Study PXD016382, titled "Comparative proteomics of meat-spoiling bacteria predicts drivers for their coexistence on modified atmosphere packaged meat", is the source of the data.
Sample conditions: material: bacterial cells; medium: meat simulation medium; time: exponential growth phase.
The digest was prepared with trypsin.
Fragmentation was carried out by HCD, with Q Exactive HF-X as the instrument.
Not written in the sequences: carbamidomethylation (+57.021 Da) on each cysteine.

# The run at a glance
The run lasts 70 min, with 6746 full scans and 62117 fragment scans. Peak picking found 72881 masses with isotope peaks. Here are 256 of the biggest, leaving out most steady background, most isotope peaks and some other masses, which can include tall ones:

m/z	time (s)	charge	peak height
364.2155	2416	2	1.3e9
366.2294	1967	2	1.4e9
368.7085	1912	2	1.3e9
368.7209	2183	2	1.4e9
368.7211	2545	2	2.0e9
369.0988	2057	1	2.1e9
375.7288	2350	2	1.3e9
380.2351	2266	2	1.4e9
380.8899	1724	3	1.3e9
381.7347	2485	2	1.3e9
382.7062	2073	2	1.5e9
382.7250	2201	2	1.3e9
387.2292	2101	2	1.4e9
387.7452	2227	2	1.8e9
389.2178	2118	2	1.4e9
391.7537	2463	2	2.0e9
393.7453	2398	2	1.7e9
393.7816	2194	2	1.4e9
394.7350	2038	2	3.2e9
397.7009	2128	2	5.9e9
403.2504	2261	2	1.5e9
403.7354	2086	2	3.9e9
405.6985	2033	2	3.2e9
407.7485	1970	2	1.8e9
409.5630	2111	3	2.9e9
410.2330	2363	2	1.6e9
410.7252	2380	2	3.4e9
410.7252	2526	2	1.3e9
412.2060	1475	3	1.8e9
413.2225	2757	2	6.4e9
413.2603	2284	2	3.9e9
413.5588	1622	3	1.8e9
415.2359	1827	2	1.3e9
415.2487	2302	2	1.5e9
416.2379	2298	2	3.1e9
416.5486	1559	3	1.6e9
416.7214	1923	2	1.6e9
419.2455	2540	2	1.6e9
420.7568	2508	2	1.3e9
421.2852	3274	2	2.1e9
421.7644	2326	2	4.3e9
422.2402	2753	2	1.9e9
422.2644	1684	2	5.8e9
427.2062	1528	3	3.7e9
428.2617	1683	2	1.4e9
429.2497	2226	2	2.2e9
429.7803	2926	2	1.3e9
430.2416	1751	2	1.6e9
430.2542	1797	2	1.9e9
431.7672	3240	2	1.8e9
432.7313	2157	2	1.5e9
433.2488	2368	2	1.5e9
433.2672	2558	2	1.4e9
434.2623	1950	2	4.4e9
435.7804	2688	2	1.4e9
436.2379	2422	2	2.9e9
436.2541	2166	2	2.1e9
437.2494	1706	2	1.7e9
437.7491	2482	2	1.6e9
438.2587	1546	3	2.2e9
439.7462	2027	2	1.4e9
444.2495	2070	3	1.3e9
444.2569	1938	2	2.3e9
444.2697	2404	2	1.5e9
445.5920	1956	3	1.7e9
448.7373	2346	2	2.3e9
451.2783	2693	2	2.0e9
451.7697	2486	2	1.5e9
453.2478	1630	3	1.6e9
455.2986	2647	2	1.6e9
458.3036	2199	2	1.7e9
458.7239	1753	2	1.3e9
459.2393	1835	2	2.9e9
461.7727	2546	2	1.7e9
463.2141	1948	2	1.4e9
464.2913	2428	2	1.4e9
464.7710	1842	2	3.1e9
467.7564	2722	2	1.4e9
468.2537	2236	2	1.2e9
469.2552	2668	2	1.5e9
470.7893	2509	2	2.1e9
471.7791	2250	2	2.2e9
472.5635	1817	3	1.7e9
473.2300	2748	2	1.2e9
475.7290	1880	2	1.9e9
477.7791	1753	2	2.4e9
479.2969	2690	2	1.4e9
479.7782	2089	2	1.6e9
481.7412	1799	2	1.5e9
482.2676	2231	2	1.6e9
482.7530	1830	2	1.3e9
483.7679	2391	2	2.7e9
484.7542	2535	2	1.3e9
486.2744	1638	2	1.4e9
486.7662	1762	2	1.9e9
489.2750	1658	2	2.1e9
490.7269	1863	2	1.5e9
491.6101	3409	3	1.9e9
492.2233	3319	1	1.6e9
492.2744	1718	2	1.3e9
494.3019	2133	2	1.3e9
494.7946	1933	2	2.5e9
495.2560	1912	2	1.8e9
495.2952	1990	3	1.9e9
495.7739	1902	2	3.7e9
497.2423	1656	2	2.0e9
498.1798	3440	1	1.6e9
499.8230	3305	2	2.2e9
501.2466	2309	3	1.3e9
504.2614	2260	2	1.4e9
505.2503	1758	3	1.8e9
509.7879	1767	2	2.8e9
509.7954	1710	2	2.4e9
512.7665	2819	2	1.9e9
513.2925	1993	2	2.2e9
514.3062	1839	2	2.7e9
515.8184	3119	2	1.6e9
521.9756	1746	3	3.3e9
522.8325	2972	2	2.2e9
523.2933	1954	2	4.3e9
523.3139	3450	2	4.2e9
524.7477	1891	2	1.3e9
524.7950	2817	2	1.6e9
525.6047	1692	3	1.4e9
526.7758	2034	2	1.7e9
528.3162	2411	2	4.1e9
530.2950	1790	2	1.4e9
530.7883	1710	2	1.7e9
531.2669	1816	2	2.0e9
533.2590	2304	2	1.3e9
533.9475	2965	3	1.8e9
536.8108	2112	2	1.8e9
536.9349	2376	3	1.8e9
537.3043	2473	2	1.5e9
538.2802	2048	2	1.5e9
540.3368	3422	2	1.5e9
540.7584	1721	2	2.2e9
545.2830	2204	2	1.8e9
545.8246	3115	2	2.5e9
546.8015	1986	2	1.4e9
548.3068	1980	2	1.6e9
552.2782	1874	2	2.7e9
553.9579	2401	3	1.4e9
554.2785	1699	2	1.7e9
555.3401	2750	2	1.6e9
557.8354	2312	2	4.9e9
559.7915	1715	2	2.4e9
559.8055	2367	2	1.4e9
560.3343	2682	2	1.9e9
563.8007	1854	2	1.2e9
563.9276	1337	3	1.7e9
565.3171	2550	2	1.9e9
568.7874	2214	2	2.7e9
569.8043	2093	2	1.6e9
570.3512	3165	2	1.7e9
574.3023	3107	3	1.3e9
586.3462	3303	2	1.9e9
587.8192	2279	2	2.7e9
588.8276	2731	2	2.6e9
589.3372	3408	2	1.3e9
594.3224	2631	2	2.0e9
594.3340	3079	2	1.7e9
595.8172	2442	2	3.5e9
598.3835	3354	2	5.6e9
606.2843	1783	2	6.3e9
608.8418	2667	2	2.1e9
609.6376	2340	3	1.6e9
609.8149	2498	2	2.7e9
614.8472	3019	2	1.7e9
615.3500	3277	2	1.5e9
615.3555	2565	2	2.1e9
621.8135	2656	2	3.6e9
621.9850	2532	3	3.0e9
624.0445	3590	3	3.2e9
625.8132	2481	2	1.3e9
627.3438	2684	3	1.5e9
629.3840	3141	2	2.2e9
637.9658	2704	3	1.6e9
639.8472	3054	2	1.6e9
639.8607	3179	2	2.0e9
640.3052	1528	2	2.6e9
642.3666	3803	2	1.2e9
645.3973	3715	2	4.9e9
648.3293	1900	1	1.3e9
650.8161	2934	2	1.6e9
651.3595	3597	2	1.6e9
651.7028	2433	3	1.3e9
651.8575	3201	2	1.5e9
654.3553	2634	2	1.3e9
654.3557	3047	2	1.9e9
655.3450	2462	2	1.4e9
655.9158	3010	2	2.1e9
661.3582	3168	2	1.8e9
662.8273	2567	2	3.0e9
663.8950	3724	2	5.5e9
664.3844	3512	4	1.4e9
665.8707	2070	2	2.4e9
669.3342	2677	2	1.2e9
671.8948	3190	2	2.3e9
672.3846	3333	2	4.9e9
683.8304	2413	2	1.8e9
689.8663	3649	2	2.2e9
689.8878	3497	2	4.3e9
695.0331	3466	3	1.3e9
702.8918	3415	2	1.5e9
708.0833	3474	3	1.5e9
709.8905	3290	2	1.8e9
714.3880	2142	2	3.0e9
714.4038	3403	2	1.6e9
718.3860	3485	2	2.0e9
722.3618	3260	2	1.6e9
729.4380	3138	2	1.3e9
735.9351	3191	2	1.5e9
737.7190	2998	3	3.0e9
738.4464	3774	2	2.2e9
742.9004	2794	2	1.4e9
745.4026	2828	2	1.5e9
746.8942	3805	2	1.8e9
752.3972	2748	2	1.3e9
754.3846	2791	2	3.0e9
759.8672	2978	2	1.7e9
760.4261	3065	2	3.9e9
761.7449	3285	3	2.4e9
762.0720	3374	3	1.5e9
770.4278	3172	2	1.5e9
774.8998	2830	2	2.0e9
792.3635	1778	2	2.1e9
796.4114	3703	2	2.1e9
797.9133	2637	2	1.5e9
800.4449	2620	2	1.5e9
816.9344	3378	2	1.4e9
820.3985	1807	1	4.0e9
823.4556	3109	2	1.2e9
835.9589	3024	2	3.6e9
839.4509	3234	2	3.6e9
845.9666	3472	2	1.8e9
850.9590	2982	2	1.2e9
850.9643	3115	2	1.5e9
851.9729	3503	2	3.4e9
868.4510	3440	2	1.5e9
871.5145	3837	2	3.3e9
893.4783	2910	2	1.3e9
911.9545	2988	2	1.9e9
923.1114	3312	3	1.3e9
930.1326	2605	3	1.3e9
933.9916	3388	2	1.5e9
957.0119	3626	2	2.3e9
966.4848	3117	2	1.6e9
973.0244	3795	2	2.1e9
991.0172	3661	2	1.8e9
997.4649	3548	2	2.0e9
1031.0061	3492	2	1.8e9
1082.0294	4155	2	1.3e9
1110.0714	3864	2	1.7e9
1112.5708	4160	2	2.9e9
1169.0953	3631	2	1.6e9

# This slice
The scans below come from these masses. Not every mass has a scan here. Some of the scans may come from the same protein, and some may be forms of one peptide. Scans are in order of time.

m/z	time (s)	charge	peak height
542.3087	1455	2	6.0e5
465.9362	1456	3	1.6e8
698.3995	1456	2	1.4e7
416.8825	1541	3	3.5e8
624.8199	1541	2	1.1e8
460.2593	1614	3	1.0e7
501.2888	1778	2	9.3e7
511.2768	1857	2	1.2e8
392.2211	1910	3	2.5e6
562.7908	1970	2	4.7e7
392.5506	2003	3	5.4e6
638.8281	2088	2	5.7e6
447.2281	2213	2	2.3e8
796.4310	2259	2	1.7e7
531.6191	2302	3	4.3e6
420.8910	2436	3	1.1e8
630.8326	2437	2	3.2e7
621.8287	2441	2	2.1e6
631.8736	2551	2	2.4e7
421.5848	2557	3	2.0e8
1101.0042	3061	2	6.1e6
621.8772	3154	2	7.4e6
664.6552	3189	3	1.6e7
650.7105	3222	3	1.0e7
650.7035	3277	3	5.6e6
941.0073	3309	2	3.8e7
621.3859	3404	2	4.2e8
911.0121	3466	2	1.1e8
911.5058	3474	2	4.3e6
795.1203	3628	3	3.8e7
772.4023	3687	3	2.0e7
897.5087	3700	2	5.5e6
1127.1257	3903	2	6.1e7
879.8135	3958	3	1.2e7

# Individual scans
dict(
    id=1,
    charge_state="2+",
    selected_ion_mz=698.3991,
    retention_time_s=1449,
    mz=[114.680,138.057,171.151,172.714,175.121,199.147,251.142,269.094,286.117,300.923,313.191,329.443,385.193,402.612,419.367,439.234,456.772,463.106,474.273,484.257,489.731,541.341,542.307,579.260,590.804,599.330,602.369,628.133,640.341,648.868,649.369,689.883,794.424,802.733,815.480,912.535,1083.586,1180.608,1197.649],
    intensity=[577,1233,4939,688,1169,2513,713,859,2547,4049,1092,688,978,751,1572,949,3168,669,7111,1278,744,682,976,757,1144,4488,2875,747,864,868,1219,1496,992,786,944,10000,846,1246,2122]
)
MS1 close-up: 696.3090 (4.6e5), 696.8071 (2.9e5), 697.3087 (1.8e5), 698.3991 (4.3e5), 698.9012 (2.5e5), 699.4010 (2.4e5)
Assigned peaks: y1 at 175.121; y4 at 474.273; y5 at 602.369; y7 at 815.480; y8 at 912.535; y8²⁺ at 456.772; y10²⁺ at 542.307; y11 at 1197.649; y11²⁺ at 599.330; y12²⁺ at 648.868; b2 at 199.147; b3 at 313.191; b5 at 484.257; b8 at 794.424; a2 at 171.151; p-NH3²⁺ at 689.883; internal NGN at 286.117; y12²⁺ M+1 at 649.369
Candidates, best first:
1) VVNGNPNVKPTTR	99%

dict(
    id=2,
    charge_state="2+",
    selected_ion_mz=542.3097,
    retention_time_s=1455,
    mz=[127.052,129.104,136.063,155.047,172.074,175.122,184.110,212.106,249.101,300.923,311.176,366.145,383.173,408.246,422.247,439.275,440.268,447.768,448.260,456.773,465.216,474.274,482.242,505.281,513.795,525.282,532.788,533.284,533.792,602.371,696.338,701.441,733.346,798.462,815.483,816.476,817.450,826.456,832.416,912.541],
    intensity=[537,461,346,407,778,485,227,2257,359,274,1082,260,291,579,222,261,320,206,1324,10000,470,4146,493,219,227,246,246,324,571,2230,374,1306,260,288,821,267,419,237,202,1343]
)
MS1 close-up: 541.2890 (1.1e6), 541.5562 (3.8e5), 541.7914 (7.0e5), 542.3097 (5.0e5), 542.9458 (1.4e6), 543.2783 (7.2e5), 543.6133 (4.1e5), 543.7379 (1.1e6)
Compared with scan 1, this peptide measures about 312.18 Da lighter. The two peak together, so the shorter may have broken off the longer in the ion source. The peaks in common include that scan's y1, y4, y5, y7, y8 and y8²⁺. Shifted by that mass: scan 1's b5 to 172.074 (b2 here), b8 to 482.242 (b5 here).
Assigned peaks: y1 at 175.122; y4 at 474.274; y5 at 602.371; y6 at 701.441; y7 at 815.483; y7²⁺ at 408.246; y8 at 912.541; y8²⁺ at 456.773; y9²⁺ at 513.795; b2 at 172.074; b4 at 383.173; b5 at 482.242; y7-NH3 at 798.462; y8-H2O²⁺ at 447.768; y8-NH3²⁺ at 448.260; y9-NH3²⁺ at 505.281; b2-NH3 at 155.047; b4-NH3 at 366.145; b5-NH3 at 465.216; p-NH3²⁺ at 533.792; internal NP-CO at 184.110; internal NP at 212.106; internal PNV at 311.176; internal PNVK at 439.275
Candidates, best first:
1) GNPNVKPTTR	99%

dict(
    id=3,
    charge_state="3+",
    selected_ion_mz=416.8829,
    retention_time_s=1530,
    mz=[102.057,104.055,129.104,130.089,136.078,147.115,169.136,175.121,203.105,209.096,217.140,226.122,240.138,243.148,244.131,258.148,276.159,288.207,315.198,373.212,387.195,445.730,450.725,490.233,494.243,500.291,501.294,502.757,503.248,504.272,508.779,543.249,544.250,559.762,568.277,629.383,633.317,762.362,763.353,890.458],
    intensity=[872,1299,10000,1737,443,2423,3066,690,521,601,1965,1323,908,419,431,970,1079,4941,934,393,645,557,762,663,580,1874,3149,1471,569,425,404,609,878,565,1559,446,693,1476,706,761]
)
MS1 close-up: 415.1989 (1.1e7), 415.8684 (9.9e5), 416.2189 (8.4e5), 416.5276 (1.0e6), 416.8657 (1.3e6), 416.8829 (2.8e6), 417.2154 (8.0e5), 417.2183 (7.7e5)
Assigned peaks: y1 at 147.115; y2 at 276.159; y3²⁺ at 203.105; y4 at 504.272; y5 at 633.317; y6 at 762.362; y7 at 890.458; y7²⁺ at 445.730; y8²⁺ at 502.757; y9²⁺ at 568.277; y1-H2O at 129.104; y1-NH3 at 130.089; y2-H2O at 258.148; y3-H2O at 387.195; y4-NH3²⁺ at 244.131; y8-NH3²⁺ at 494.243; y9-NH3²⁺ at 559.762; b9-NH3²⁺ at 543.249; a2 at 217.140; immonium E at 102.057; immonium M at 104.055
Candidates, best first:
1) LMNKEEVEEK	99%

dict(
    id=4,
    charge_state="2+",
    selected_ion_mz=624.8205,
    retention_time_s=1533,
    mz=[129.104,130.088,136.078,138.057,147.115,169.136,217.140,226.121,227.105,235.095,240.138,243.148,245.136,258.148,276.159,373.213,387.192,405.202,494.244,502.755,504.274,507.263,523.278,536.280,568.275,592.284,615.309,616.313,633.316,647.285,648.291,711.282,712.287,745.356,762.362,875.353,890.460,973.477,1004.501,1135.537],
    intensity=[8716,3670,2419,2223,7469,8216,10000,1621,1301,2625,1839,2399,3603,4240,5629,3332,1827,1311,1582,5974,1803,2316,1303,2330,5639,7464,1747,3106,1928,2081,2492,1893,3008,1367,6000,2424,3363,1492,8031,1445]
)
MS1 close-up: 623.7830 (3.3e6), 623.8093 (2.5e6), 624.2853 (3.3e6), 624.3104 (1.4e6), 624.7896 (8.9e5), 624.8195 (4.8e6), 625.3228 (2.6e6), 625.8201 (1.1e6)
The same neutral mass as scan 3, in a different charge state and at about the same time. Recurring here: that scan's y1, y2, y4, y5, y6, y7, y8²⁺ and y9²⁺.
Assigned peaks: y1 at 147.115; y2 at 276.159; y3 at 405.202; y4 at 504.274; y5 at 633.316; y6 at 762.362; y7 at 890.460; y8 at 1004.501; y8²⁺ at 502.755; y9 at 1135.537; y9²⁺ at 568.275; b2 at 245.136; b5 at 616.313; b6 at 745.356; b8 at 973.477; y1-H2O at 129.104; y1-NH3 at 130.088; y2-H2O at 258.148; y3-H2O at 387.192; y5-H2O at 615.309; y8-NH3²⁺ at 494.244; a2 at 217.140; internal NK at 243.148
Candidates, best first:
1) LMNKEEVEEK	99%

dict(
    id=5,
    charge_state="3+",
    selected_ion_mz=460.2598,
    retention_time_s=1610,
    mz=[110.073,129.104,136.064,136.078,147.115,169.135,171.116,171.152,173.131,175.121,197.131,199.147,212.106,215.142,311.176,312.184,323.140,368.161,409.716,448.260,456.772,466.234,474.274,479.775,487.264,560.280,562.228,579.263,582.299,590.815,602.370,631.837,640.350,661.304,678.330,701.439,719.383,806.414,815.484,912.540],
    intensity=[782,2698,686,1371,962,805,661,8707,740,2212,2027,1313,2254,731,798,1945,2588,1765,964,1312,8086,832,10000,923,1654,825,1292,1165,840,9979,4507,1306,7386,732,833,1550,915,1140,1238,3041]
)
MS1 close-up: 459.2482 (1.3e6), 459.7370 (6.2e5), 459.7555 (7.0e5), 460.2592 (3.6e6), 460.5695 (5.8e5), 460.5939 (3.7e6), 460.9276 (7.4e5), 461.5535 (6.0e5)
Assigned peaks: y1 at 175.121; y4 at 474.274; y5 at 602.370; y6 at 701.439; y7 at 815.484; y8 at 912.540; y8²⁺ at 456.772; y11²⁺ at 590.815; y12²⁺ at 640.350; b2 at 199.147; b7 at 678.330; y8-NH3²⁺ at 448.260; y11-NH3²⁺ at 582.299; y12-NH3²⁺ at 631.837; b7-NH3 at 661.304; a2 at 171.152; internal NP at 212.106; internal PNV at 311.176; internal VN(-17.03)GN at 368.161
Candidates, best first:
1) VVN(-17.03)GNPNVKPTTR	35%
2) VVNGN(-17.03)PNVKPTTR	35%
Same sequence; the site is what is uncertain.

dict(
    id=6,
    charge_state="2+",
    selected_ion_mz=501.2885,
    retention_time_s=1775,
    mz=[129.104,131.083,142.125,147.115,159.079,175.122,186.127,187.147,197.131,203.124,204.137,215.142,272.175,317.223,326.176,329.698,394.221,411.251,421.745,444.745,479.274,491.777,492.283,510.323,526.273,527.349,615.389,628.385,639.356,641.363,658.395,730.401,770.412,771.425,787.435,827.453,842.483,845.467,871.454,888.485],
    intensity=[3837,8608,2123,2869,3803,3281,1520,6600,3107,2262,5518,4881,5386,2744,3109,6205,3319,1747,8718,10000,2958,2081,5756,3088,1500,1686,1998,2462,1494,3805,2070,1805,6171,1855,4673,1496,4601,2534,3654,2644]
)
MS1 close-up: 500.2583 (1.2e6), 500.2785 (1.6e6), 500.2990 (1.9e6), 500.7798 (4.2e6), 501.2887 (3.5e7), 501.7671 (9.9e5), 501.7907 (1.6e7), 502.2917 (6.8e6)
Assigned peaks: y1 at 175.122; y2 at 272.175; y4 at 527.349; y5 at 658.395; y5²⁺ at 329.698; y6 at 787.435; y6²⁺ at 394.221; y7 at 888.485; y7²⁺ at 444.745; b2 at 215.142; b6 at 730.401; b7 at 827.453; y3-NH3 at 411.251; y4-NH3 at 510.323; y5-NH3 at 641.363; y6-NH3 at 770.412; y7-NH3 at 871.454; b2-H2O at 197.131; b3-H2O at 326.176; a2 at 187.147; p-H2O²⁺ at 492.283
Candidates, best first:
1) LTEMVRPR	99%

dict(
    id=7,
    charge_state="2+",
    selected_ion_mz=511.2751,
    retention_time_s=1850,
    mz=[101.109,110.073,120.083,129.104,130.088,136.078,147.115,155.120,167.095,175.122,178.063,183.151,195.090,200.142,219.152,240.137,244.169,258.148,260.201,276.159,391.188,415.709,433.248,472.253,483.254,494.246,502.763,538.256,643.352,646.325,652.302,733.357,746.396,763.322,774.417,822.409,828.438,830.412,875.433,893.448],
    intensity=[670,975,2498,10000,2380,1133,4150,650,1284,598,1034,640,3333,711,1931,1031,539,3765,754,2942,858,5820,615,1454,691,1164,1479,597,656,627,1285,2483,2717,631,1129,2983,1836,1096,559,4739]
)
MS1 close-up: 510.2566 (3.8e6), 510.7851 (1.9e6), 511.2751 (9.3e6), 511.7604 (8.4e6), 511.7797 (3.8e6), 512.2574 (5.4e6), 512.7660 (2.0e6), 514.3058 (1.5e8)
Assigned peaks: y1 at 147.115; y2 at 276.159; y3 at 391.188; y4 at 538.256; y5 at 652.302; y7 at 822.409; y8 at 893.448; b2 at 200.142; b7 at 746.396; b8 at 875.433; y1-H2O at 129.104; y1-NH3 at 130.088; y2-H2O at 258.148; b3-NH3 at 240.137; a1 at 101.109; p-NH3²⁺ at 502.763; immonium F at 120.083
Candidates, best first:
1) KAGINFDEK	99%

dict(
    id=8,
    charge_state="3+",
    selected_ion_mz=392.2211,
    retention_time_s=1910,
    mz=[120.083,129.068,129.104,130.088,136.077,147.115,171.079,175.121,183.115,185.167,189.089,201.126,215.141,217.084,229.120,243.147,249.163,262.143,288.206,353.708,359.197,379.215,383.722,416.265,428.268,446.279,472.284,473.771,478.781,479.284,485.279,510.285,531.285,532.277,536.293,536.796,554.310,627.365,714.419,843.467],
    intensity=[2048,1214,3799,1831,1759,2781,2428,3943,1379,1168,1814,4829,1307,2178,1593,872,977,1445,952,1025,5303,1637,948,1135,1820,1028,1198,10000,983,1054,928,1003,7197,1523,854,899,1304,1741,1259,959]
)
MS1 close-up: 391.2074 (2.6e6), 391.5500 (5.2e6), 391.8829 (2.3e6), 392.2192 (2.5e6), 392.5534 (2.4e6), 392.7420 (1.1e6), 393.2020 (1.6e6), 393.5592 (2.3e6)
Assigned peaks: y1 at 175.121; y4 at 416.265; y6 at 627.365; y8²⁺ at 473.771; y9²⁺ at 531.285; b2 at 229.120; y7-NH3²⁺ at 383.722; a2 at 201.126; immonium Y at 136.077
Candidates, best first:
1) LDYRPNAVAR	99%

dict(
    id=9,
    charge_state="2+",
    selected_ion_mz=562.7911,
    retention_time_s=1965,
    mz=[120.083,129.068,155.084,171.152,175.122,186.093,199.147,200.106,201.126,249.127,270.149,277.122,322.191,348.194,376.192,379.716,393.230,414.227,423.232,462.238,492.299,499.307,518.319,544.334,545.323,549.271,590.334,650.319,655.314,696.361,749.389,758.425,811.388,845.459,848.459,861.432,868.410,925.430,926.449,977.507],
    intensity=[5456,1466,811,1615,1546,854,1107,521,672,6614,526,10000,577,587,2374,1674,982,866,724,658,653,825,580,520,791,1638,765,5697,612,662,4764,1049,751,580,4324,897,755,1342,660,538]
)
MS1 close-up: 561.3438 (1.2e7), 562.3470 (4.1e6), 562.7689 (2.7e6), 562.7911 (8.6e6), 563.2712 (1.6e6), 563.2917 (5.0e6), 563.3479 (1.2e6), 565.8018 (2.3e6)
Assigned peaks: y3 at 348.194; y4 at 462.238; y5 at 549.271; y6 at 650.319; y7 at 749.389; y8 at 848.459; y9 at 977.507; b2 at 277.122; b3 at 376.192; a2 at 249.127; internal VV-CO at 171.152; internal VV at 199.147; internal VT at 201.126; immonium F at 120.083
Candidates, best first:
1) FEVVTSNNSK	99%

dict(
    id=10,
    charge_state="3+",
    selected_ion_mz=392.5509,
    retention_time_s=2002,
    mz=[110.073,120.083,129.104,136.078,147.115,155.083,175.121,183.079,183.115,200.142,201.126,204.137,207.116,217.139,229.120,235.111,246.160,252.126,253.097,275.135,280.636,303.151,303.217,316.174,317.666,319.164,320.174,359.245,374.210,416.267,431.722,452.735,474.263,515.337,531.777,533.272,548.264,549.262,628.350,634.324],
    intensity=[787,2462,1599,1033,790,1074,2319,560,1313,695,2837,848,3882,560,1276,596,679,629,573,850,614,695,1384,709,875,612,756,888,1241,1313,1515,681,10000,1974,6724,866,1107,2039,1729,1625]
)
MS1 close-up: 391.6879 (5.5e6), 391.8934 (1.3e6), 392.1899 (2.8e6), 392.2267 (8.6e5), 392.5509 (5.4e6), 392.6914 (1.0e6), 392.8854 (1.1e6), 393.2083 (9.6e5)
Compared with scan 8, the neutral mass is about 0.99 Da heavier. Recurring here: scan 8's b2, y1 and y4. Moved by the same mass, divided by the ion's charge: that scan's y6 to 628.350, y8²⁺ to 474.263, y9²⁺ to 531.777.
Assigned peaks: y1 at 175.121; y2 at 246.160; y4 at 416.267; y6 at 628.350; y8²⁺ at 474.263; y9²⁺ at 531.777; b2 at 229.120; a2 at 201.126; internal YR at 320.174; immonium Y at 136.078
Candidates, best first:
1) LDYRPN(+0.98)AVAR	98%

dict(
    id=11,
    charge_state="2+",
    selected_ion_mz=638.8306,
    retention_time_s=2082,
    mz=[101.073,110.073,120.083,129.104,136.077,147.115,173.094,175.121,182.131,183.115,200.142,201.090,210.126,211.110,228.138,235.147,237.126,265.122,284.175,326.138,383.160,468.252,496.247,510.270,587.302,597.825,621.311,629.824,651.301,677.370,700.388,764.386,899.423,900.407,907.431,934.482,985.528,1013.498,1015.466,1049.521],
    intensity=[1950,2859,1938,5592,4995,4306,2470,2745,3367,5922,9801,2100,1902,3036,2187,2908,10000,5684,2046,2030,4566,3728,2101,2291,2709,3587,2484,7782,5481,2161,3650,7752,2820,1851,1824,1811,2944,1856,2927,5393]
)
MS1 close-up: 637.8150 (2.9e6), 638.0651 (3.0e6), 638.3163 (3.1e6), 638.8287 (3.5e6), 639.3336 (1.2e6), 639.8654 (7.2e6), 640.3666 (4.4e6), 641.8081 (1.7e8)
Assigned peaks: y1 at 147.115; y2 at 284.175; y5 at 651.301; y6 at 764.386; y9 at 1049.521; b2 at 228.138; y1-H2O at 129.104; y5-CH4SO at 587.302; y6-CH4SO at 700.388; y9-CH4SO at 985.528; b2-H2O at 210.126; b2-NH3 at 211.110; b3-NH3 at 326.138; b4-NH3 at 383.160; b5-NH3 at 496.247; a1 at 101.073; a2 at 200.142; p-H2O²⁺ at 629.824; immonium H at 110.073; immonium Y at 136.077
Candidates, best first:
1) QVDGIIYM(+15.99)GHK	99%

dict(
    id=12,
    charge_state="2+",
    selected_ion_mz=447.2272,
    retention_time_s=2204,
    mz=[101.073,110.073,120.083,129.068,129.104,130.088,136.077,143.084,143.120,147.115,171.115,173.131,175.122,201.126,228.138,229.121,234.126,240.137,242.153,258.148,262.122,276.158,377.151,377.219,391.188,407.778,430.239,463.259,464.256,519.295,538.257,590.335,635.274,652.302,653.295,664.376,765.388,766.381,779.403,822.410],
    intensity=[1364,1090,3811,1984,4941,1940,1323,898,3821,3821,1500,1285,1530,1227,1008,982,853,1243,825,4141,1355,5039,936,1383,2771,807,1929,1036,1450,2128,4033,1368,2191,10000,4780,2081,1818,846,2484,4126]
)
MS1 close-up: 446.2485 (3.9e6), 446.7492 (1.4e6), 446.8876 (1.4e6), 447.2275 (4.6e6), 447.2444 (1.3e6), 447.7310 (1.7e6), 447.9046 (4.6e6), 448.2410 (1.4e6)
Against scan 7, this peptide measures about 128.10 Da lighter. The peaks in common include scan 7's y1, y2, y3, y4, y5 and y7.
Assigned peaks: y1 at 147.115; y2 at 276.158; y3 at 391.188; y4 at 538.257; y5 at 652.302; y6 at 765.388; y7 at 822.410; b2 at 129.068; b3 at 242.153; y1-H2O at 129.104; y1-NH3 at 130.088; y2-H2O at 258.148; y5-NH3 at 635.274; a2 at 101.073; internal GI-CO at 143.120; internal GI at 171.115; internal IN at 228.138; internal NF-CO at 234.126; internal NF at 262.122; internal NFD at 377.151; immonium F at 120.083
Candidates, best first:
1) AGINFDEK	99%

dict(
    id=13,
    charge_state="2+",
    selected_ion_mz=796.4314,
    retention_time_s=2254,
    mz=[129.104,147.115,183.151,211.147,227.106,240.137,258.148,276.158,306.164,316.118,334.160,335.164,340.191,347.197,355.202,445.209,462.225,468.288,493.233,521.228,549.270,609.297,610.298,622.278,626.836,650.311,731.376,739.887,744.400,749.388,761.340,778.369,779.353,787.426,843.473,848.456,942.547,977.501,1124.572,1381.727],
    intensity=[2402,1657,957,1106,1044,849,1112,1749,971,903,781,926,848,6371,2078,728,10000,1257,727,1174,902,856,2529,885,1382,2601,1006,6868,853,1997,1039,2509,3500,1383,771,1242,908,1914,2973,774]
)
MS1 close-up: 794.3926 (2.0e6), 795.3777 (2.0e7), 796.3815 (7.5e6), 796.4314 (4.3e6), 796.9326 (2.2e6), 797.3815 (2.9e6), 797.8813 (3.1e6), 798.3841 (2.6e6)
Against scan 9, the neutral mass is about 467.28 Da heavier. The peaks in common include scan 9's y5, y7, y8 and y9. Moved by the same mass: that scan's b2 to 744.400 (b6 here), b3 to 843.473 (b7 here).
Assigned peaks: y1 at 147.115; y5 at 549.270; y7 at 749.388; y8 at 848.456; y9 at 977.501; y10 at 1124.572; y11²⁺ at 626.836; y13²⁺ at 739.887; b2 at 211.147; b3 at 340.191; b4 at 468.288; b6 at 744.400; b7 at 843.473; b8 at 942.547; y1-H2O at 129.104; y4-NH3 at 445.209; y7-H2O at 731.376; a2 at 183.151; p-H2O²⁺ at 787.426; internal PE at 227.106; internal EK-H2O at 240.137; internal EK at 258.148; internal PEK at 355.202
Candidates, best first:
1) IPEKFEVVTSNNSK	99%

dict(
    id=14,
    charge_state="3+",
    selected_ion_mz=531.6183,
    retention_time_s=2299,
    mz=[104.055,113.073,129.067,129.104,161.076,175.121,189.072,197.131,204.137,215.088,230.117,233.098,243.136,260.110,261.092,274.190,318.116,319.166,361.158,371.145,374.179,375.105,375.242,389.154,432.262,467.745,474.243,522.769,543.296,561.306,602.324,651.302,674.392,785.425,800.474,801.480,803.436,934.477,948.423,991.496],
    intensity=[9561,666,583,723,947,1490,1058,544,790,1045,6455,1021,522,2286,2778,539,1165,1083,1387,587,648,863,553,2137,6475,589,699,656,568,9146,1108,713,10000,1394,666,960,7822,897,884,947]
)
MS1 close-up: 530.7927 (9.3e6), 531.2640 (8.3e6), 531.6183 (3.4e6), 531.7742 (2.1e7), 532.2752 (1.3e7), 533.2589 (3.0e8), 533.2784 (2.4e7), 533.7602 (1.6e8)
Assigned peaks: y6 at 651.302; y1-H2O at 129.104
Candidates, best first:
1) IPEKFEVVTSN(+0.98)NSK	15%
2) IPEKFEVVTSNN(+0.98)SK	5%
Same sequence; the site is what is uncertain.

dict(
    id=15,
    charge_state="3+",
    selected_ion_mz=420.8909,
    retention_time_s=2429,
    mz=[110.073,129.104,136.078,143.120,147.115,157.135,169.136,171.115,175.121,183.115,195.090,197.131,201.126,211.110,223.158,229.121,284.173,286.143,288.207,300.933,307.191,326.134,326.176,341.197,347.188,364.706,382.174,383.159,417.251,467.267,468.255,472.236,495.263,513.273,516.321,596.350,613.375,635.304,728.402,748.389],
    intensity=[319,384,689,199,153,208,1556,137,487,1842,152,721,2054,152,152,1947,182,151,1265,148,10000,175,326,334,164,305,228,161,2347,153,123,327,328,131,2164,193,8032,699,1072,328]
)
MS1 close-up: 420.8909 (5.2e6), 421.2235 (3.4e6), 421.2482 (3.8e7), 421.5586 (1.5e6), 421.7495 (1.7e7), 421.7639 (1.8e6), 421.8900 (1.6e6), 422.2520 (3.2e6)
Against scan 11, the neutral mass is about 16.00 Da lighter. Recurring here: that scan's y1 and y2. Moved by the same mass: scan 11's y5 to 635.304, y6 to 748.389.
Assigned peaks: y1 at 147.115; y2 at 284.173; y3 at 341.197; y4 at 472.236; y5 at 635.304; y6 at 748.389; b5 at 513.273; y1-H2O at 129.104; b2-NH3 at 211.110; b4-H2O at 382.174; b4-NH3 at 383.159; b5-H2O at 495.263; immonium H at 110.073; immonium Y at 136.078
Candidates, best first:
1) QVDGIIYMGHK	90%

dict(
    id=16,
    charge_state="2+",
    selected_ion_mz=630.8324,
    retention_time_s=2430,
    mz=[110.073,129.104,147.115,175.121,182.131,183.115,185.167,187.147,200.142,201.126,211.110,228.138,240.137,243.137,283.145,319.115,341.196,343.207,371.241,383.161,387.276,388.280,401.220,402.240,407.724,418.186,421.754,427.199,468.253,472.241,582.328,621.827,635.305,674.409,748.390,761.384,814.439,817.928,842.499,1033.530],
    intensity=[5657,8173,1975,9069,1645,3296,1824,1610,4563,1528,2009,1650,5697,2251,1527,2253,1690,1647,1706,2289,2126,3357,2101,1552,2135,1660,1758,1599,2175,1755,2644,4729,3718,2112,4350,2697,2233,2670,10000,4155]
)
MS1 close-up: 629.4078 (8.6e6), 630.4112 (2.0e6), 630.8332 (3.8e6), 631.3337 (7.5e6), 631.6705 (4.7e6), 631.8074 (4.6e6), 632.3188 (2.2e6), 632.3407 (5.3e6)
Same neutral mass as scan 15, at another charge and at about the same time. Recurring here: that scan's y1, y3, y4, y5 and y6.
Assigned peaks: y1 at 147.115; y3 at 341.196; y4 at 472.241; y5 at 635.305; y6 at 748.390; y9 at 1033.530; b2 at 228.138; y1-H2O at 129.104; b2-NH3 at 211.110; b4-NH3 at 383.161; a2 at 200.142; p-H2O²⁺ at 621.827; immonium H at 110.073
Candidates, best first:
1) QVDGIIYMGHK	99%

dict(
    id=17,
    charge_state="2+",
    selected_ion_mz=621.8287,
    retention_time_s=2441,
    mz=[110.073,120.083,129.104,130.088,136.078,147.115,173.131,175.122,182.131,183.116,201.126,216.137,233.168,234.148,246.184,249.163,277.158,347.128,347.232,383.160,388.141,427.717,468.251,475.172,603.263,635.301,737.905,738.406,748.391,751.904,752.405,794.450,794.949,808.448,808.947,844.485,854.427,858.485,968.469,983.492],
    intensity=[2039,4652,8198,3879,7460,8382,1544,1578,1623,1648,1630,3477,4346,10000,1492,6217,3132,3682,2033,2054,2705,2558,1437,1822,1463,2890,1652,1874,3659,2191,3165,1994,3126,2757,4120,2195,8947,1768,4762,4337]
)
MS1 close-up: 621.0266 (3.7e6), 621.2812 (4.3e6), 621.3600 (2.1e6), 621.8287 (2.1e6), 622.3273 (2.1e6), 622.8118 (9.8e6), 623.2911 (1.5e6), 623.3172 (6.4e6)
Assigned peaks: y1 at 147.115; y5 at 635.301; y6 at 748.391; y1-NH3 at 130.088; immonium H at 110.073; immonium Y at 136.078
Candidates, best first:
1) QVD(-18.01)GIIYMGHK	30%

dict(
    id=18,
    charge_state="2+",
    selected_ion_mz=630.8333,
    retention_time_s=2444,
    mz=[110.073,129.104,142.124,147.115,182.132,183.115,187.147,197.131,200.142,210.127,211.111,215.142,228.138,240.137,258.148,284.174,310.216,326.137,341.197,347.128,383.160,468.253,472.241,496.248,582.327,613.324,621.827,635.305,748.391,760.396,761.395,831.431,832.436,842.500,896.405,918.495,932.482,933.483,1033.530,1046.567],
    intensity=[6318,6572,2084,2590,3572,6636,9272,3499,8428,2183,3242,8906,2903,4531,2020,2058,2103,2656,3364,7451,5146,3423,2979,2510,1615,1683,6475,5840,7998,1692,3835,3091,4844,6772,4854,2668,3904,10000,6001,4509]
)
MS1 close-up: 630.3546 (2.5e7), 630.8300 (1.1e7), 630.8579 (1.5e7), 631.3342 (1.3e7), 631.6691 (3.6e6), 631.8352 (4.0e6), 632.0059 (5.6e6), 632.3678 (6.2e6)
Same neutral mass as scan 15, in a different charge state and at about the same time. The peaks in common include that scan's y1, y2, y3, y4, y5 and y6.
Assigned peaks: y1 at 147.115; y2 at 284.174; y3 at 341.197; y4 at 472.241; y5 at 635.305; y6 at 748.391; y8 at 918.495; y9 at 1033.530; b2 at 228.138; y1-H2O at 129.104; b2-H2O at 210.127; b2-NH3 at 211.111; b3-NH3 at 326.137; b4-NH3 at 383.160; b5-NH3 at 496.248; a2 at 200.142; p-H2O²⁺ at 621.827; immonium H at 110.073
Candidates, best first:
1) QVDGIIYMGHK	99%

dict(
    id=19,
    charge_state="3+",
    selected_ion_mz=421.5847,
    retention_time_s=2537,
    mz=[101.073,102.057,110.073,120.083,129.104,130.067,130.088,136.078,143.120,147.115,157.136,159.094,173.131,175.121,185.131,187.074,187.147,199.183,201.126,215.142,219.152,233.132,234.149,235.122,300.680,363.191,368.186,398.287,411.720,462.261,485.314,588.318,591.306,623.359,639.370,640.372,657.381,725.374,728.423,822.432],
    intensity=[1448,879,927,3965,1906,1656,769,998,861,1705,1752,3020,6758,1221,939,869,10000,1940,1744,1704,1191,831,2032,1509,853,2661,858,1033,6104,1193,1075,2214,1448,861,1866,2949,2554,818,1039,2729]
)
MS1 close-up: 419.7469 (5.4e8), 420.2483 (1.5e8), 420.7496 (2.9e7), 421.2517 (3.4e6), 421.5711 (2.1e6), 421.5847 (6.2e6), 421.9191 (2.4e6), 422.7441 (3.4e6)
Assigned peaks: y1 at 175.121; y5 at 588.318; y6 at 725.374; y6²⁺ at 363.191; y7 at 822.432; y7²⁺ at 411.720; b2 at 215.142; a2 at 187.147; immonium H at 110.073
Candidates, best first:
1) TIILPHNIADR	99%

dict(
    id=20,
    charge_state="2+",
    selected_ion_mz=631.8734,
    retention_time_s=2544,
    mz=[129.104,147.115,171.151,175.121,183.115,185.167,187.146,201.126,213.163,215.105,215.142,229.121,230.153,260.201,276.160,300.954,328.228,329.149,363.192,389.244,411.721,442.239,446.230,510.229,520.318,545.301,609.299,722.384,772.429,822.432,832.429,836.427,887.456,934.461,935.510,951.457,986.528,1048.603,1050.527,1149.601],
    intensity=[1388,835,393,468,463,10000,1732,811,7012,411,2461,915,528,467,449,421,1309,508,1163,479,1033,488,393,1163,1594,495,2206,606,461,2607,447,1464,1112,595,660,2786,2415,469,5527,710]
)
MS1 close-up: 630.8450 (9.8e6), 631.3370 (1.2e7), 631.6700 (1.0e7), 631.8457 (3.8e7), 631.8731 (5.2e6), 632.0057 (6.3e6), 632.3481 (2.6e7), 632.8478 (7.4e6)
The same neutral mass as scan 19, in a different charge state and at about the same time. Recurring here: scan 19's b2, y1, y6²⁺, y7 and y7²⁺.
Assigned peaks: y1 at 175.121; y6²⁺ at 363.192; y7 at 822.432; y7²⁺ at 411.721; y8 at 935.510; y9 at 1048.603; b2 at 215.142; b3 at 328.228; a2 at 187.146
Candidates, best first:
1) TIILPHNIADR	99%
Likely co-fragmented peptide: IVVDNIVM(+15.99)SEK [z=2] - y1 at 147.115; b2 at 213.163; y2 at 276.160; y4 at 510.229; y5 at 609.299; y6 at 722.384; y7 at 836.427; y8 at 951.457; y9 at 1050.527; y10 at 1149.601

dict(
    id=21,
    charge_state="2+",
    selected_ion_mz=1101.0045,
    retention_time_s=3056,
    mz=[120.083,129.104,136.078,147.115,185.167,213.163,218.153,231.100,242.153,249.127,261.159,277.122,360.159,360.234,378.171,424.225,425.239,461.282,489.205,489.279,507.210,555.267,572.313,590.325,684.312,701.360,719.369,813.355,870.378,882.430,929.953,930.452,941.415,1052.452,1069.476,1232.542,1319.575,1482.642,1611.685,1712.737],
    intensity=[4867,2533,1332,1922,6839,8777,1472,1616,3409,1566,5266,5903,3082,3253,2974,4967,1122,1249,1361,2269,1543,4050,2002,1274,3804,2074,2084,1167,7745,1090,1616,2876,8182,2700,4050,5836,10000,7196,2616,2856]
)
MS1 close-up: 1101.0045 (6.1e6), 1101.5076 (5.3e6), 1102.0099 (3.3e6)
Assigned peaks: y1 at 147.115; y2 at 261.159; y3 at 424.225; y4 at 555.267; y5 at 684.312; y6 at 813.355; y7 at 870.378; y8 at 941.415; y9 at 1069.476; y10 at 1232.542; y11 at 1319.575; y12 at 1482.642; y13 at 1611.685; y14 at 1712.737; b2 at 213.163; b3 at 360.234; b4 at 489.279; b5 at 590.325; b6 at 719.369; b7 at 882.430; y1-H2O at 129.104; y9-NH3 at 1052.452; b5-H2O at 572.313; b6-H2O at 701.360; a2 at 185.167; a4 at 461.282; internal ET at 231.100; internal FE-CO at 249.127; internal FE at 277.122; internal FET-H2O at 360.159; internal FET at 378.171; immonium F at 120.083; immonium Y at 136.078
Candidates, best first:
1) LVFETEYSYQAGEEMYNK	99%

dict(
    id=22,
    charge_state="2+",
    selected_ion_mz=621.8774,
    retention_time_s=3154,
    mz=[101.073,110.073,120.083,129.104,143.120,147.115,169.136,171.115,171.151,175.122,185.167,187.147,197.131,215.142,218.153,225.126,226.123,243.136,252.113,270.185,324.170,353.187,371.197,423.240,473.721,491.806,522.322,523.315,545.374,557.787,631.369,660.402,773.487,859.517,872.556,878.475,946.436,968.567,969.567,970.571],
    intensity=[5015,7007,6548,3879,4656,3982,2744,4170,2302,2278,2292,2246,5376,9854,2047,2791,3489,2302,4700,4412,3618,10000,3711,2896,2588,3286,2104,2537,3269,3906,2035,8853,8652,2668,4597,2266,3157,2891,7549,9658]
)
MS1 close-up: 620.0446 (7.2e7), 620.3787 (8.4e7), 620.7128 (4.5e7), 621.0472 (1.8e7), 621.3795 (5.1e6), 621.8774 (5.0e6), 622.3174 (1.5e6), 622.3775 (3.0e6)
Assigned peaks: y1 at 147.115; y2 at 218.153; y5 at 545.374; y6 at 660.402; y7 at 773.487; y8 at 872.556; b2 at 243.136; b3 at 371.197; y1-H2O at 129.104; y9-H2O²⁺ at 491.806; b2-H2O at 225.126; b3-H2O at 353.187; a2 at 215.142; immonium Q at 101.073
Candidates, best first:
1) EIQVLN(+0.98)TLLAK	99%

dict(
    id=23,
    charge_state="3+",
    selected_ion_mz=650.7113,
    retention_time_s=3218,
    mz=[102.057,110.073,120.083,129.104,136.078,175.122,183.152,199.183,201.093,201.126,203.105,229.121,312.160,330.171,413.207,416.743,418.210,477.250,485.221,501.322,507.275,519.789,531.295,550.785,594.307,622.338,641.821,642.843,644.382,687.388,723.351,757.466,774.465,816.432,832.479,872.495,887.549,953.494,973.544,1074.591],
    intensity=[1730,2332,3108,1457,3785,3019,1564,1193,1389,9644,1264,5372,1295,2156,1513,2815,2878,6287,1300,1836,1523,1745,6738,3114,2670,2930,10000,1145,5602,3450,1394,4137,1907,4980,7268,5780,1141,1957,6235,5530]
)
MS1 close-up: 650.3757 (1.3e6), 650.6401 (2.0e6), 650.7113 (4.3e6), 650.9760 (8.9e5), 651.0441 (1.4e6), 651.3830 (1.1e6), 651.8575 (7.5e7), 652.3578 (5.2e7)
Assigned peaks: y1 at 175.122; y5 at 622.338; y7 at 832.479; y7²⁺ at 416.743; b8 at 774.465; b9 at 887.549; immonium E at 102.057; immonium F at 120.083; immonium Y at 136.078
Candidates, best first:
1) KIAFVSGALTEPINGIYR at M+1	90%

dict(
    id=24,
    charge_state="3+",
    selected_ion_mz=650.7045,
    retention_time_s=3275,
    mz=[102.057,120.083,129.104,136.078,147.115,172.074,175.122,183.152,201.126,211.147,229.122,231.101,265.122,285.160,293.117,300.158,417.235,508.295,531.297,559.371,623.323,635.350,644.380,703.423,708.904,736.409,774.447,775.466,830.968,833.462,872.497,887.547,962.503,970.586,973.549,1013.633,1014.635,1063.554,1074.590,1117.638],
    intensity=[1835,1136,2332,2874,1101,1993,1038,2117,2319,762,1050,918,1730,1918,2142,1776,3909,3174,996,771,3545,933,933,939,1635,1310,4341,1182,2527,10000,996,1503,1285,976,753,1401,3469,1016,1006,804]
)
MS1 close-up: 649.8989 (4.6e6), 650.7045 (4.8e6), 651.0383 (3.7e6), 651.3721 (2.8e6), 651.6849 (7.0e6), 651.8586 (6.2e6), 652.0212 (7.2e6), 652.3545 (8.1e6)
Assigned peaks: y1 at 175.122; y4 at 508.295; y5 at 623.323; y6 at 736.409; y7 at 833.462; y7²⁺ at 417.235; y8 at 962.503; y9 at 1063.554; b5 at 559.371; b7 at 703.423; b9 at 887.547; b11 at 1117.638; b10-H2O at 970.586; internal PI-CO at 183.152; internal IN(+0.98)-CO at 201.126; internal PI at 211.147; internal IN(+0.98) at 229.122; internal TE at 231.101; immonium E at 102.057; immonium F at 120.083; immonium Y at 136.078
Candidates, best first:
1) KIAFVSGALTEPIN(+0.98)GIYR	99%

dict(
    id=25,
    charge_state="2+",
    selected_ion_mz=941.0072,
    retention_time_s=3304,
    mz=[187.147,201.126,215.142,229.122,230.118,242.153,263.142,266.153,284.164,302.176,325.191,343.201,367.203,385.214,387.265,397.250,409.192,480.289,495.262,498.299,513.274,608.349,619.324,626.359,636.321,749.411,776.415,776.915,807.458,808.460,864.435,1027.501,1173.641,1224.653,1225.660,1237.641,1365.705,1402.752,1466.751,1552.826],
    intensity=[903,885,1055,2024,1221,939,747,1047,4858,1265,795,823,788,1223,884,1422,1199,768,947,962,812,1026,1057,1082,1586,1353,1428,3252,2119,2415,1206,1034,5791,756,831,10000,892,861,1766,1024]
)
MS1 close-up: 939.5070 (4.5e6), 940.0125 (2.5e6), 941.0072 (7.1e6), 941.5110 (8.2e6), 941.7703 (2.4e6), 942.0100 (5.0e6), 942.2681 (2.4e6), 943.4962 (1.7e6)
Assigned peaks: y3 at 409.192; y6 at 636.321; y7 at 749.411; y8 at 864.435; y9 at 1027.501; y11 at 1237.641; y11²⁺ at 619.324; y12 at 1365.705; y13 at 1466.751; b2 at 201.126; b3 at 302.176; y11-CH4SO at 1173.641; y13-CH4SO at 1402.752; b3-H2O at 284.164; b4-H2O at 397.250; b5-H2O at 498.299; b6-H2O at 626.359; internal TI-CO at 187.147; internal TI at 215.142; internal DI at 229.122; internal TQ at 230.118; internal IGA at 242.153; internal ITQ-H2O at 325.191; internal ITQ at 343.201
Candidates, best first:
1) LSTITQPLYDIGAVSM(+15.99)R	99%

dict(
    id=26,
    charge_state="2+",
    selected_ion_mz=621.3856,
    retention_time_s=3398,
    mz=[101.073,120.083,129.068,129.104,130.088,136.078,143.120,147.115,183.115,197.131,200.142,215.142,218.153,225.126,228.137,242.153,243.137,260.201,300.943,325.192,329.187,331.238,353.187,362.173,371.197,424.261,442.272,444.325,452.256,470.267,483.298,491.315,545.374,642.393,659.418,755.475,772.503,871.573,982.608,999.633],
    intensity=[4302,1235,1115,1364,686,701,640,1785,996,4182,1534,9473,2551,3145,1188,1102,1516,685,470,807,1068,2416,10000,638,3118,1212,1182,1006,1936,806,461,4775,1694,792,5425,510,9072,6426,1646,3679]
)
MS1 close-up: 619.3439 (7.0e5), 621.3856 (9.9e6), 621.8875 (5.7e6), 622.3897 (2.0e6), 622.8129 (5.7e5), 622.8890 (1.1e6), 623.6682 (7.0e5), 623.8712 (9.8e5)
Against scan 22, the neutral mass is about 0.98 Da lighter. The peaks in common include scan 22's b2, b3, y1, y2 and y5. Moved by the same mass: that scan's y6 to 659.418, y7 to 772.503, y8 to 871.573.
Assigned peaks: y1 at 147.115; y2 at 218.153; y3 at 331.238; y4 at 444.325; y5 at 545.374; y6 at 659.418; y7 at 772.503; y8 at 871.573; y9 at 999.633; b2 at 243.137; b3 at 371.197; b4 at 470.267; y1-H2O at 129.104; y1-NH3 at 130.088; y2-H2O at 200.142; y6-NH3 at 642.393; y7-NH3 at 755.475; y9-NH3 at 982.608; y9-H2O²⁺ at 491.315; b2-H2O at 225.126; b3-H2O at 353.187; b4-H2O at 452.256; a2 at 215.142; a4 at 442.272; internal QV at 228.137; internal IQ at 242.153; internal LNT at 329.187; immonium Q at 101.073
Candidates, best first:
1) EIQVLNTLLAK	99%

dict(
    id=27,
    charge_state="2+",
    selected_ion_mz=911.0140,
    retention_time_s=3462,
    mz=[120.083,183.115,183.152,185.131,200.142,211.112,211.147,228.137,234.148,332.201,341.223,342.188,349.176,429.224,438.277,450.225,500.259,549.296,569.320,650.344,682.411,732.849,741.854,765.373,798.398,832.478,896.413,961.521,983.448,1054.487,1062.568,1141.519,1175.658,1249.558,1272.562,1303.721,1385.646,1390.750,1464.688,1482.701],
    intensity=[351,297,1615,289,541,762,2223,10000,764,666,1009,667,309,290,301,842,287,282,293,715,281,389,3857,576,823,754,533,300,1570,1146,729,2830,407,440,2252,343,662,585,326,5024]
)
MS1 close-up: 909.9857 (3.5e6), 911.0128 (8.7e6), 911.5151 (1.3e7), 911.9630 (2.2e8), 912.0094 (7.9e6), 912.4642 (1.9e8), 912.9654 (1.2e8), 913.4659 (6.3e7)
Assigned peaks: y7 at 832.478; y8 at 961.521; y9 at 1062.568; y10 at 1175.658; y12 at 1303.721; y13 at 1390.750; b2 at 185.131; b3 at 332.201; immonium F at 120.083
Candidates, best first:
1) IAFVSGALTEPINGIYR	90%
Likely co-fragmented peptide: LNIPLMSASMDTVTDSK [z=2] - b2 at 228.137; y2 at 234.148; b3 at 341.223; y3 at 349.176; b4 at 438.277; y4 at 450.225; y5 at 549.296; y6 at 650.344; y7 at 765.373; y8 at 896.413; y9 at 983.448; y10 at 1054.487; y11 at 1141.519; y12 at 1272.562; y13 at 1385.646; y14 at 1482.701

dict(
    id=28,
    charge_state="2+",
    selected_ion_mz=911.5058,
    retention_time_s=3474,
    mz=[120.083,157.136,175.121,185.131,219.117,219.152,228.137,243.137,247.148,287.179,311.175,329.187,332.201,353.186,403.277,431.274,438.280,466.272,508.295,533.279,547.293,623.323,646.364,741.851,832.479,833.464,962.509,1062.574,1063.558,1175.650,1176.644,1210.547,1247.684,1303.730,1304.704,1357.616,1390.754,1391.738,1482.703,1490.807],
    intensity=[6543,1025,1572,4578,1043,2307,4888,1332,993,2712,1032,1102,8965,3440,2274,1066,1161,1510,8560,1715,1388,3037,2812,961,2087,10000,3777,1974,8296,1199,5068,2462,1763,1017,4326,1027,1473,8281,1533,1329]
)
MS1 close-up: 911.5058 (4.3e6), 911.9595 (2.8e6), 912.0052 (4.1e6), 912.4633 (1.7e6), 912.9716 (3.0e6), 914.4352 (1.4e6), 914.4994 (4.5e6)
Relative to scan 27, the neutral mass is about 0.98 Da heavier. The peaks in common include scan 27's b2 and b3. Moved by the same mass: that scan's y7 to 833.464, y8 to 962.509, y9 to 1063.558, y10 to 1176.644, y12 to 1304.704.
Assigned peaks: y1 at 175.121; y4 at 508.295; y5 at 623.323; y7 at 833.464; y8 at 962.509; y9 at 1063.558; y10 at 1176.644; y11 at 1247.684; y12 at 1304.704; y13 at 1391.738; y14 at 1490.807; b2 at 185.131; b3 at 332.201; b4 at 431.274; b7 at 646.364; a2 at 157.136; a4 at 403.277; internal AF at 219.117; internal FV-CO at 219.152; internal FV at 247.148; internal SGAL at 329.187; immonium F at 120.083
Candidates, best first:
1) IAFVSGALTEPIN(+0.98)GIYR	99%

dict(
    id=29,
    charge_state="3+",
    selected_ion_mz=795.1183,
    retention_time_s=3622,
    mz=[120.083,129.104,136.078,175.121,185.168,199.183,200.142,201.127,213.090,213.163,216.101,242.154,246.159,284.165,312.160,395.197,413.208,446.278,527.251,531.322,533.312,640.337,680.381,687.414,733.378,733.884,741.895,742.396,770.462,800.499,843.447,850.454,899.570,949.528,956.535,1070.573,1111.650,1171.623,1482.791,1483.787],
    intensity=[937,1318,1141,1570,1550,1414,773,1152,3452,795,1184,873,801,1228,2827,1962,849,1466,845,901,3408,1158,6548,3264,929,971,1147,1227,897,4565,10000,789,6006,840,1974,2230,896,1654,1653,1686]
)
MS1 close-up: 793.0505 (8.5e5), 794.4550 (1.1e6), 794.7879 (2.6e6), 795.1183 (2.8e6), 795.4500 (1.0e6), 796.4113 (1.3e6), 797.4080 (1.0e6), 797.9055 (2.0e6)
Assigned peaks: y1 at 175.121; y2 at 246.159; y4 at 446.278; y5 at 533.312; y6 at 680.381; y7 at 843.447; y8 at 956.535; y9 at 1070.573; y10 at 1171.623; y13 at 1482.791; y13²⁺ at 741.895; b5 at 531.322; b7 at 687.414; b8 at 800.499; b9 at 899.570; b11 at 1111.650; y13-NH3²⁺ at 733.378; internal VI-CO at 185.168; internal TV at 201.127; internal PD at 213.090; internal VI at 213.163; internal TN at 216.101; internal VPD at 312.160; internal PDVT at 413.208; internal PDVTN at 527.251; internal PDVTNL at 640.337; immonium F at 120.083; immonium Y at 136.078; y13-NH3²⁺ M+1 at 733.884; y13²⁺ M+1 at 742.396; y13 M+1 at 1483.787
Candidates, best first:
1) KTTTVGVIVPDVTNLYFSSLAR at M+2	99%

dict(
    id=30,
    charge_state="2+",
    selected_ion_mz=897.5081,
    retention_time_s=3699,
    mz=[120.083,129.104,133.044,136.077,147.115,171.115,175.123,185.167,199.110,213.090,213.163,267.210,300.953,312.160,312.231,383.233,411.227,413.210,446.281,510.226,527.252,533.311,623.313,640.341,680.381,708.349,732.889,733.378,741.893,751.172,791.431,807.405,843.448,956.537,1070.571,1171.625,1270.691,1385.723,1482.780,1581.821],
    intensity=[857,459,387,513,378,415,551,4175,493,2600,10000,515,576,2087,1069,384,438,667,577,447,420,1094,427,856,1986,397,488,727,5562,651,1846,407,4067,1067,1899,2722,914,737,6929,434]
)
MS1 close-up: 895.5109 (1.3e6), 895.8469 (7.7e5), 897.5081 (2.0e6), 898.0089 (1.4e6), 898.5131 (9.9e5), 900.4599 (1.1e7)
Assigned peaks: y1 at 175.123; y4 at 446.281; y5 at 533.311; y6 at 680.381; y7 at 843.448; y8 at 956.537; y9 at 1070.571; y10 at 1171.625; y11 at 1270.691; y12 at 1385.723; y13 at 1482.780; y13²⁺ at 741.893; y14²⁺ at 791.431; b2 at 213.163; b3 at 312.231; y13-H2O²⁺ at 732.889; y13-NH3²⁺ at 733.378; a2 at 185.167; internal PD at 213.090; internal VPD at 312.160; internal VPDV at 411.227; internal PDVT at 413.210; internal PDVTN at 527.252; internal PDVTNL at 640.341; immonium F at 120.083; immonium Y at 136.077
Candidates, best first:
1) VIVPDVTNLYFSSLAR	99%

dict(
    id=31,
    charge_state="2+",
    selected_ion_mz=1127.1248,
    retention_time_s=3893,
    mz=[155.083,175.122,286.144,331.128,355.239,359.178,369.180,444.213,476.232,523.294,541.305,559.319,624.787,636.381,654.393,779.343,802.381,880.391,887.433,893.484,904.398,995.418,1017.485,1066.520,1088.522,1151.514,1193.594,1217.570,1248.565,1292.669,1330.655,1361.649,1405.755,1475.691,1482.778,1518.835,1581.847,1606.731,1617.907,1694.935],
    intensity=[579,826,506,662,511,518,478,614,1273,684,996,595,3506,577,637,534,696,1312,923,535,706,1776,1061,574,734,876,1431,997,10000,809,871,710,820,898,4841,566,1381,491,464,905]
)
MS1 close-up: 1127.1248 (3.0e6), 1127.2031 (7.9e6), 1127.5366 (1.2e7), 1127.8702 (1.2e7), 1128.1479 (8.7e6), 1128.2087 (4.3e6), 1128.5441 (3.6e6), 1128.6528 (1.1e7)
Assigned peaks: y1 at 175.122; y13 at 1482.778; y14 at 1581.847; y15 at 1694.935; b6 at 559.319; b3-H2O at 286.144; b6-H2O at 541.305; b7-H2O at 654.393
Candidates, best first:
1) TTTVGVIVPDVTNLYFSSLAR	60%

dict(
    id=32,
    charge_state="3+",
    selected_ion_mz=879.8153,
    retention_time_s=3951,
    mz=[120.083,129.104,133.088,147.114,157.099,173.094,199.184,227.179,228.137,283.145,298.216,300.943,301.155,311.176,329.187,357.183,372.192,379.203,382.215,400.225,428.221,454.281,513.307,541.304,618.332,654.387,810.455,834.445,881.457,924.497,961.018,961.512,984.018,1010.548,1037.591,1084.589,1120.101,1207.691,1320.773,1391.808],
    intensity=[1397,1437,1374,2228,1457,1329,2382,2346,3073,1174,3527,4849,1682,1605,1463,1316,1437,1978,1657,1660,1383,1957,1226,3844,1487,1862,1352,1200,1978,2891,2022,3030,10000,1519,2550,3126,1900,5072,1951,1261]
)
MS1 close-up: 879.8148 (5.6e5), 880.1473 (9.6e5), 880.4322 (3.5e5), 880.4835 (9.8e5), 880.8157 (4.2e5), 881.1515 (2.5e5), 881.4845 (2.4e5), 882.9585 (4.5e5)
Assigned peaks: y1 at 147.114; y4 at 454.281; y8 at 810.455; y9 at 924.497; y10 at 1037.591; y12 at 1207.691; y13 at 1320.773; y14 at 1391.808; y19²⁺ at 961.018; y20²⁺ at 1010.548; b2 at 157.099; b3 at 228.137; b4 at 329.187; b5 at 400.225; b7 at 618.332; b4-H2O at 311.176; b5-H2O at 382.215; a2 at 129.104; internal AT at 173.094; internal IL-CO at 199.184; internal IL at 227.179; internal LAI at 298.216; internal GATA at 301.155; internal GALD at 357.183; immonium F at 120.083; y19²⁺ M+1 at 961.512
Candidates, best first:
1) VGATAAFVGDDELAIGILNGALDHGIK	99%

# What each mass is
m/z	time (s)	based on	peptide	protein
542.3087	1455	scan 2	GNPNVKPTTR	ccpA
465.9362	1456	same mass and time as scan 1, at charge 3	VVNGNPNVKPTTR	ccpA
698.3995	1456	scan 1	VVNGNPNVKPTTR	ccpA
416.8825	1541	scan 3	LMNKEEVEEK	ccpA
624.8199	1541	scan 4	LMNKEEVEEK	ccpA
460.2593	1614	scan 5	VVN(-17.03)GNPNVKPTTR (only a guess)	ccpA, if the peptide is right
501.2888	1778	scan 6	LTEMVRPR	ccpA
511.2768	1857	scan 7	KAGINFDEK	ccpA
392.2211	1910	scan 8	LDYRPNAVAR	ccpA
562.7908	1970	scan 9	FEVVTSNNSK	ccpA
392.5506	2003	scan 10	LDYRPN(+0.98)AVAR	ccpA
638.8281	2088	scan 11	QVDGIIYM(+15.99)GHK	ccpA
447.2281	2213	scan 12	AGINFDEK	ccpA
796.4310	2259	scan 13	IPEKFEVVTSNNSK	ccpA
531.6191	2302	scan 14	IPEKFEVVTSN(+0.98)NSK (only a guess)	ccpA, if the peptide is right
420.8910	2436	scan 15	QVDGIIYMGHK	ccpA
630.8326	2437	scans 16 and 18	QVDGIIYMGHK	ccpA
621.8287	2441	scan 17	QVD(-18.01)GIIYMGHK (only a guess)	ccpA, if the peptide is right
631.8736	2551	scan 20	TIILPHNIADR	ccpA
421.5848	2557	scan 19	TIILPHNIADR	ccpA
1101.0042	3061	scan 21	LVFETEYSYQAGEEMYNK	ccpA
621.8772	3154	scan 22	EIQVLN(+0.98)TLLAK	ccpA
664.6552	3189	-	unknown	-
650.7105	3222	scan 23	KIAFVSGALTEPINGIYR at M+1	ccpA
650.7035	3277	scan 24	KIAFVSGALTEPIN(+0.98)GIYR	ccpA
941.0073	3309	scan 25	LSTITQPLYDIGAVSM(+15.99)R	ccpA
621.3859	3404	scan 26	EIQVLNTLLAK	ccpA
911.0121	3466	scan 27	IAFVSGALTEPINGIYR	ccpA
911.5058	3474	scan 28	IAFVSGALTEPIN(+0.98)GIYR	ccpA
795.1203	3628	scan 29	KTTTVGVIVPDVTNLYFSSLAR at M+2	ccpA
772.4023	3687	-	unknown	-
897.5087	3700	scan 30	VIVPDVTNLYFSSLAR	ccpA
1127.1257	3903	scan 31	TTTVGVIVPDVTNLYFSSLAR (uncertain)	ccpA, if the peptide is right
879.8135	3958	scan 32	VGATAAFVGDDELAIGILNGALDHGIK	ccpA

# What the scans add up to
- Scans 1, 2, 3, 4, 6, 7, 8, 9, 10, 11, 12, 13, 15, 16, 18, 19, 20, 21, 22, 23, 24, 25, 26, 27, 28, 29, 30 and 32: 19 peptides of Catabolite control protein A (ccpA, A0A4R9CF12). These scans cover residues 25-37, 47-56, 62-83, 108-129, 182-199, 209-235, 239-304 and 309-329 of its 334 residues. Scans 5, 14, 17 and 31 may belong here too.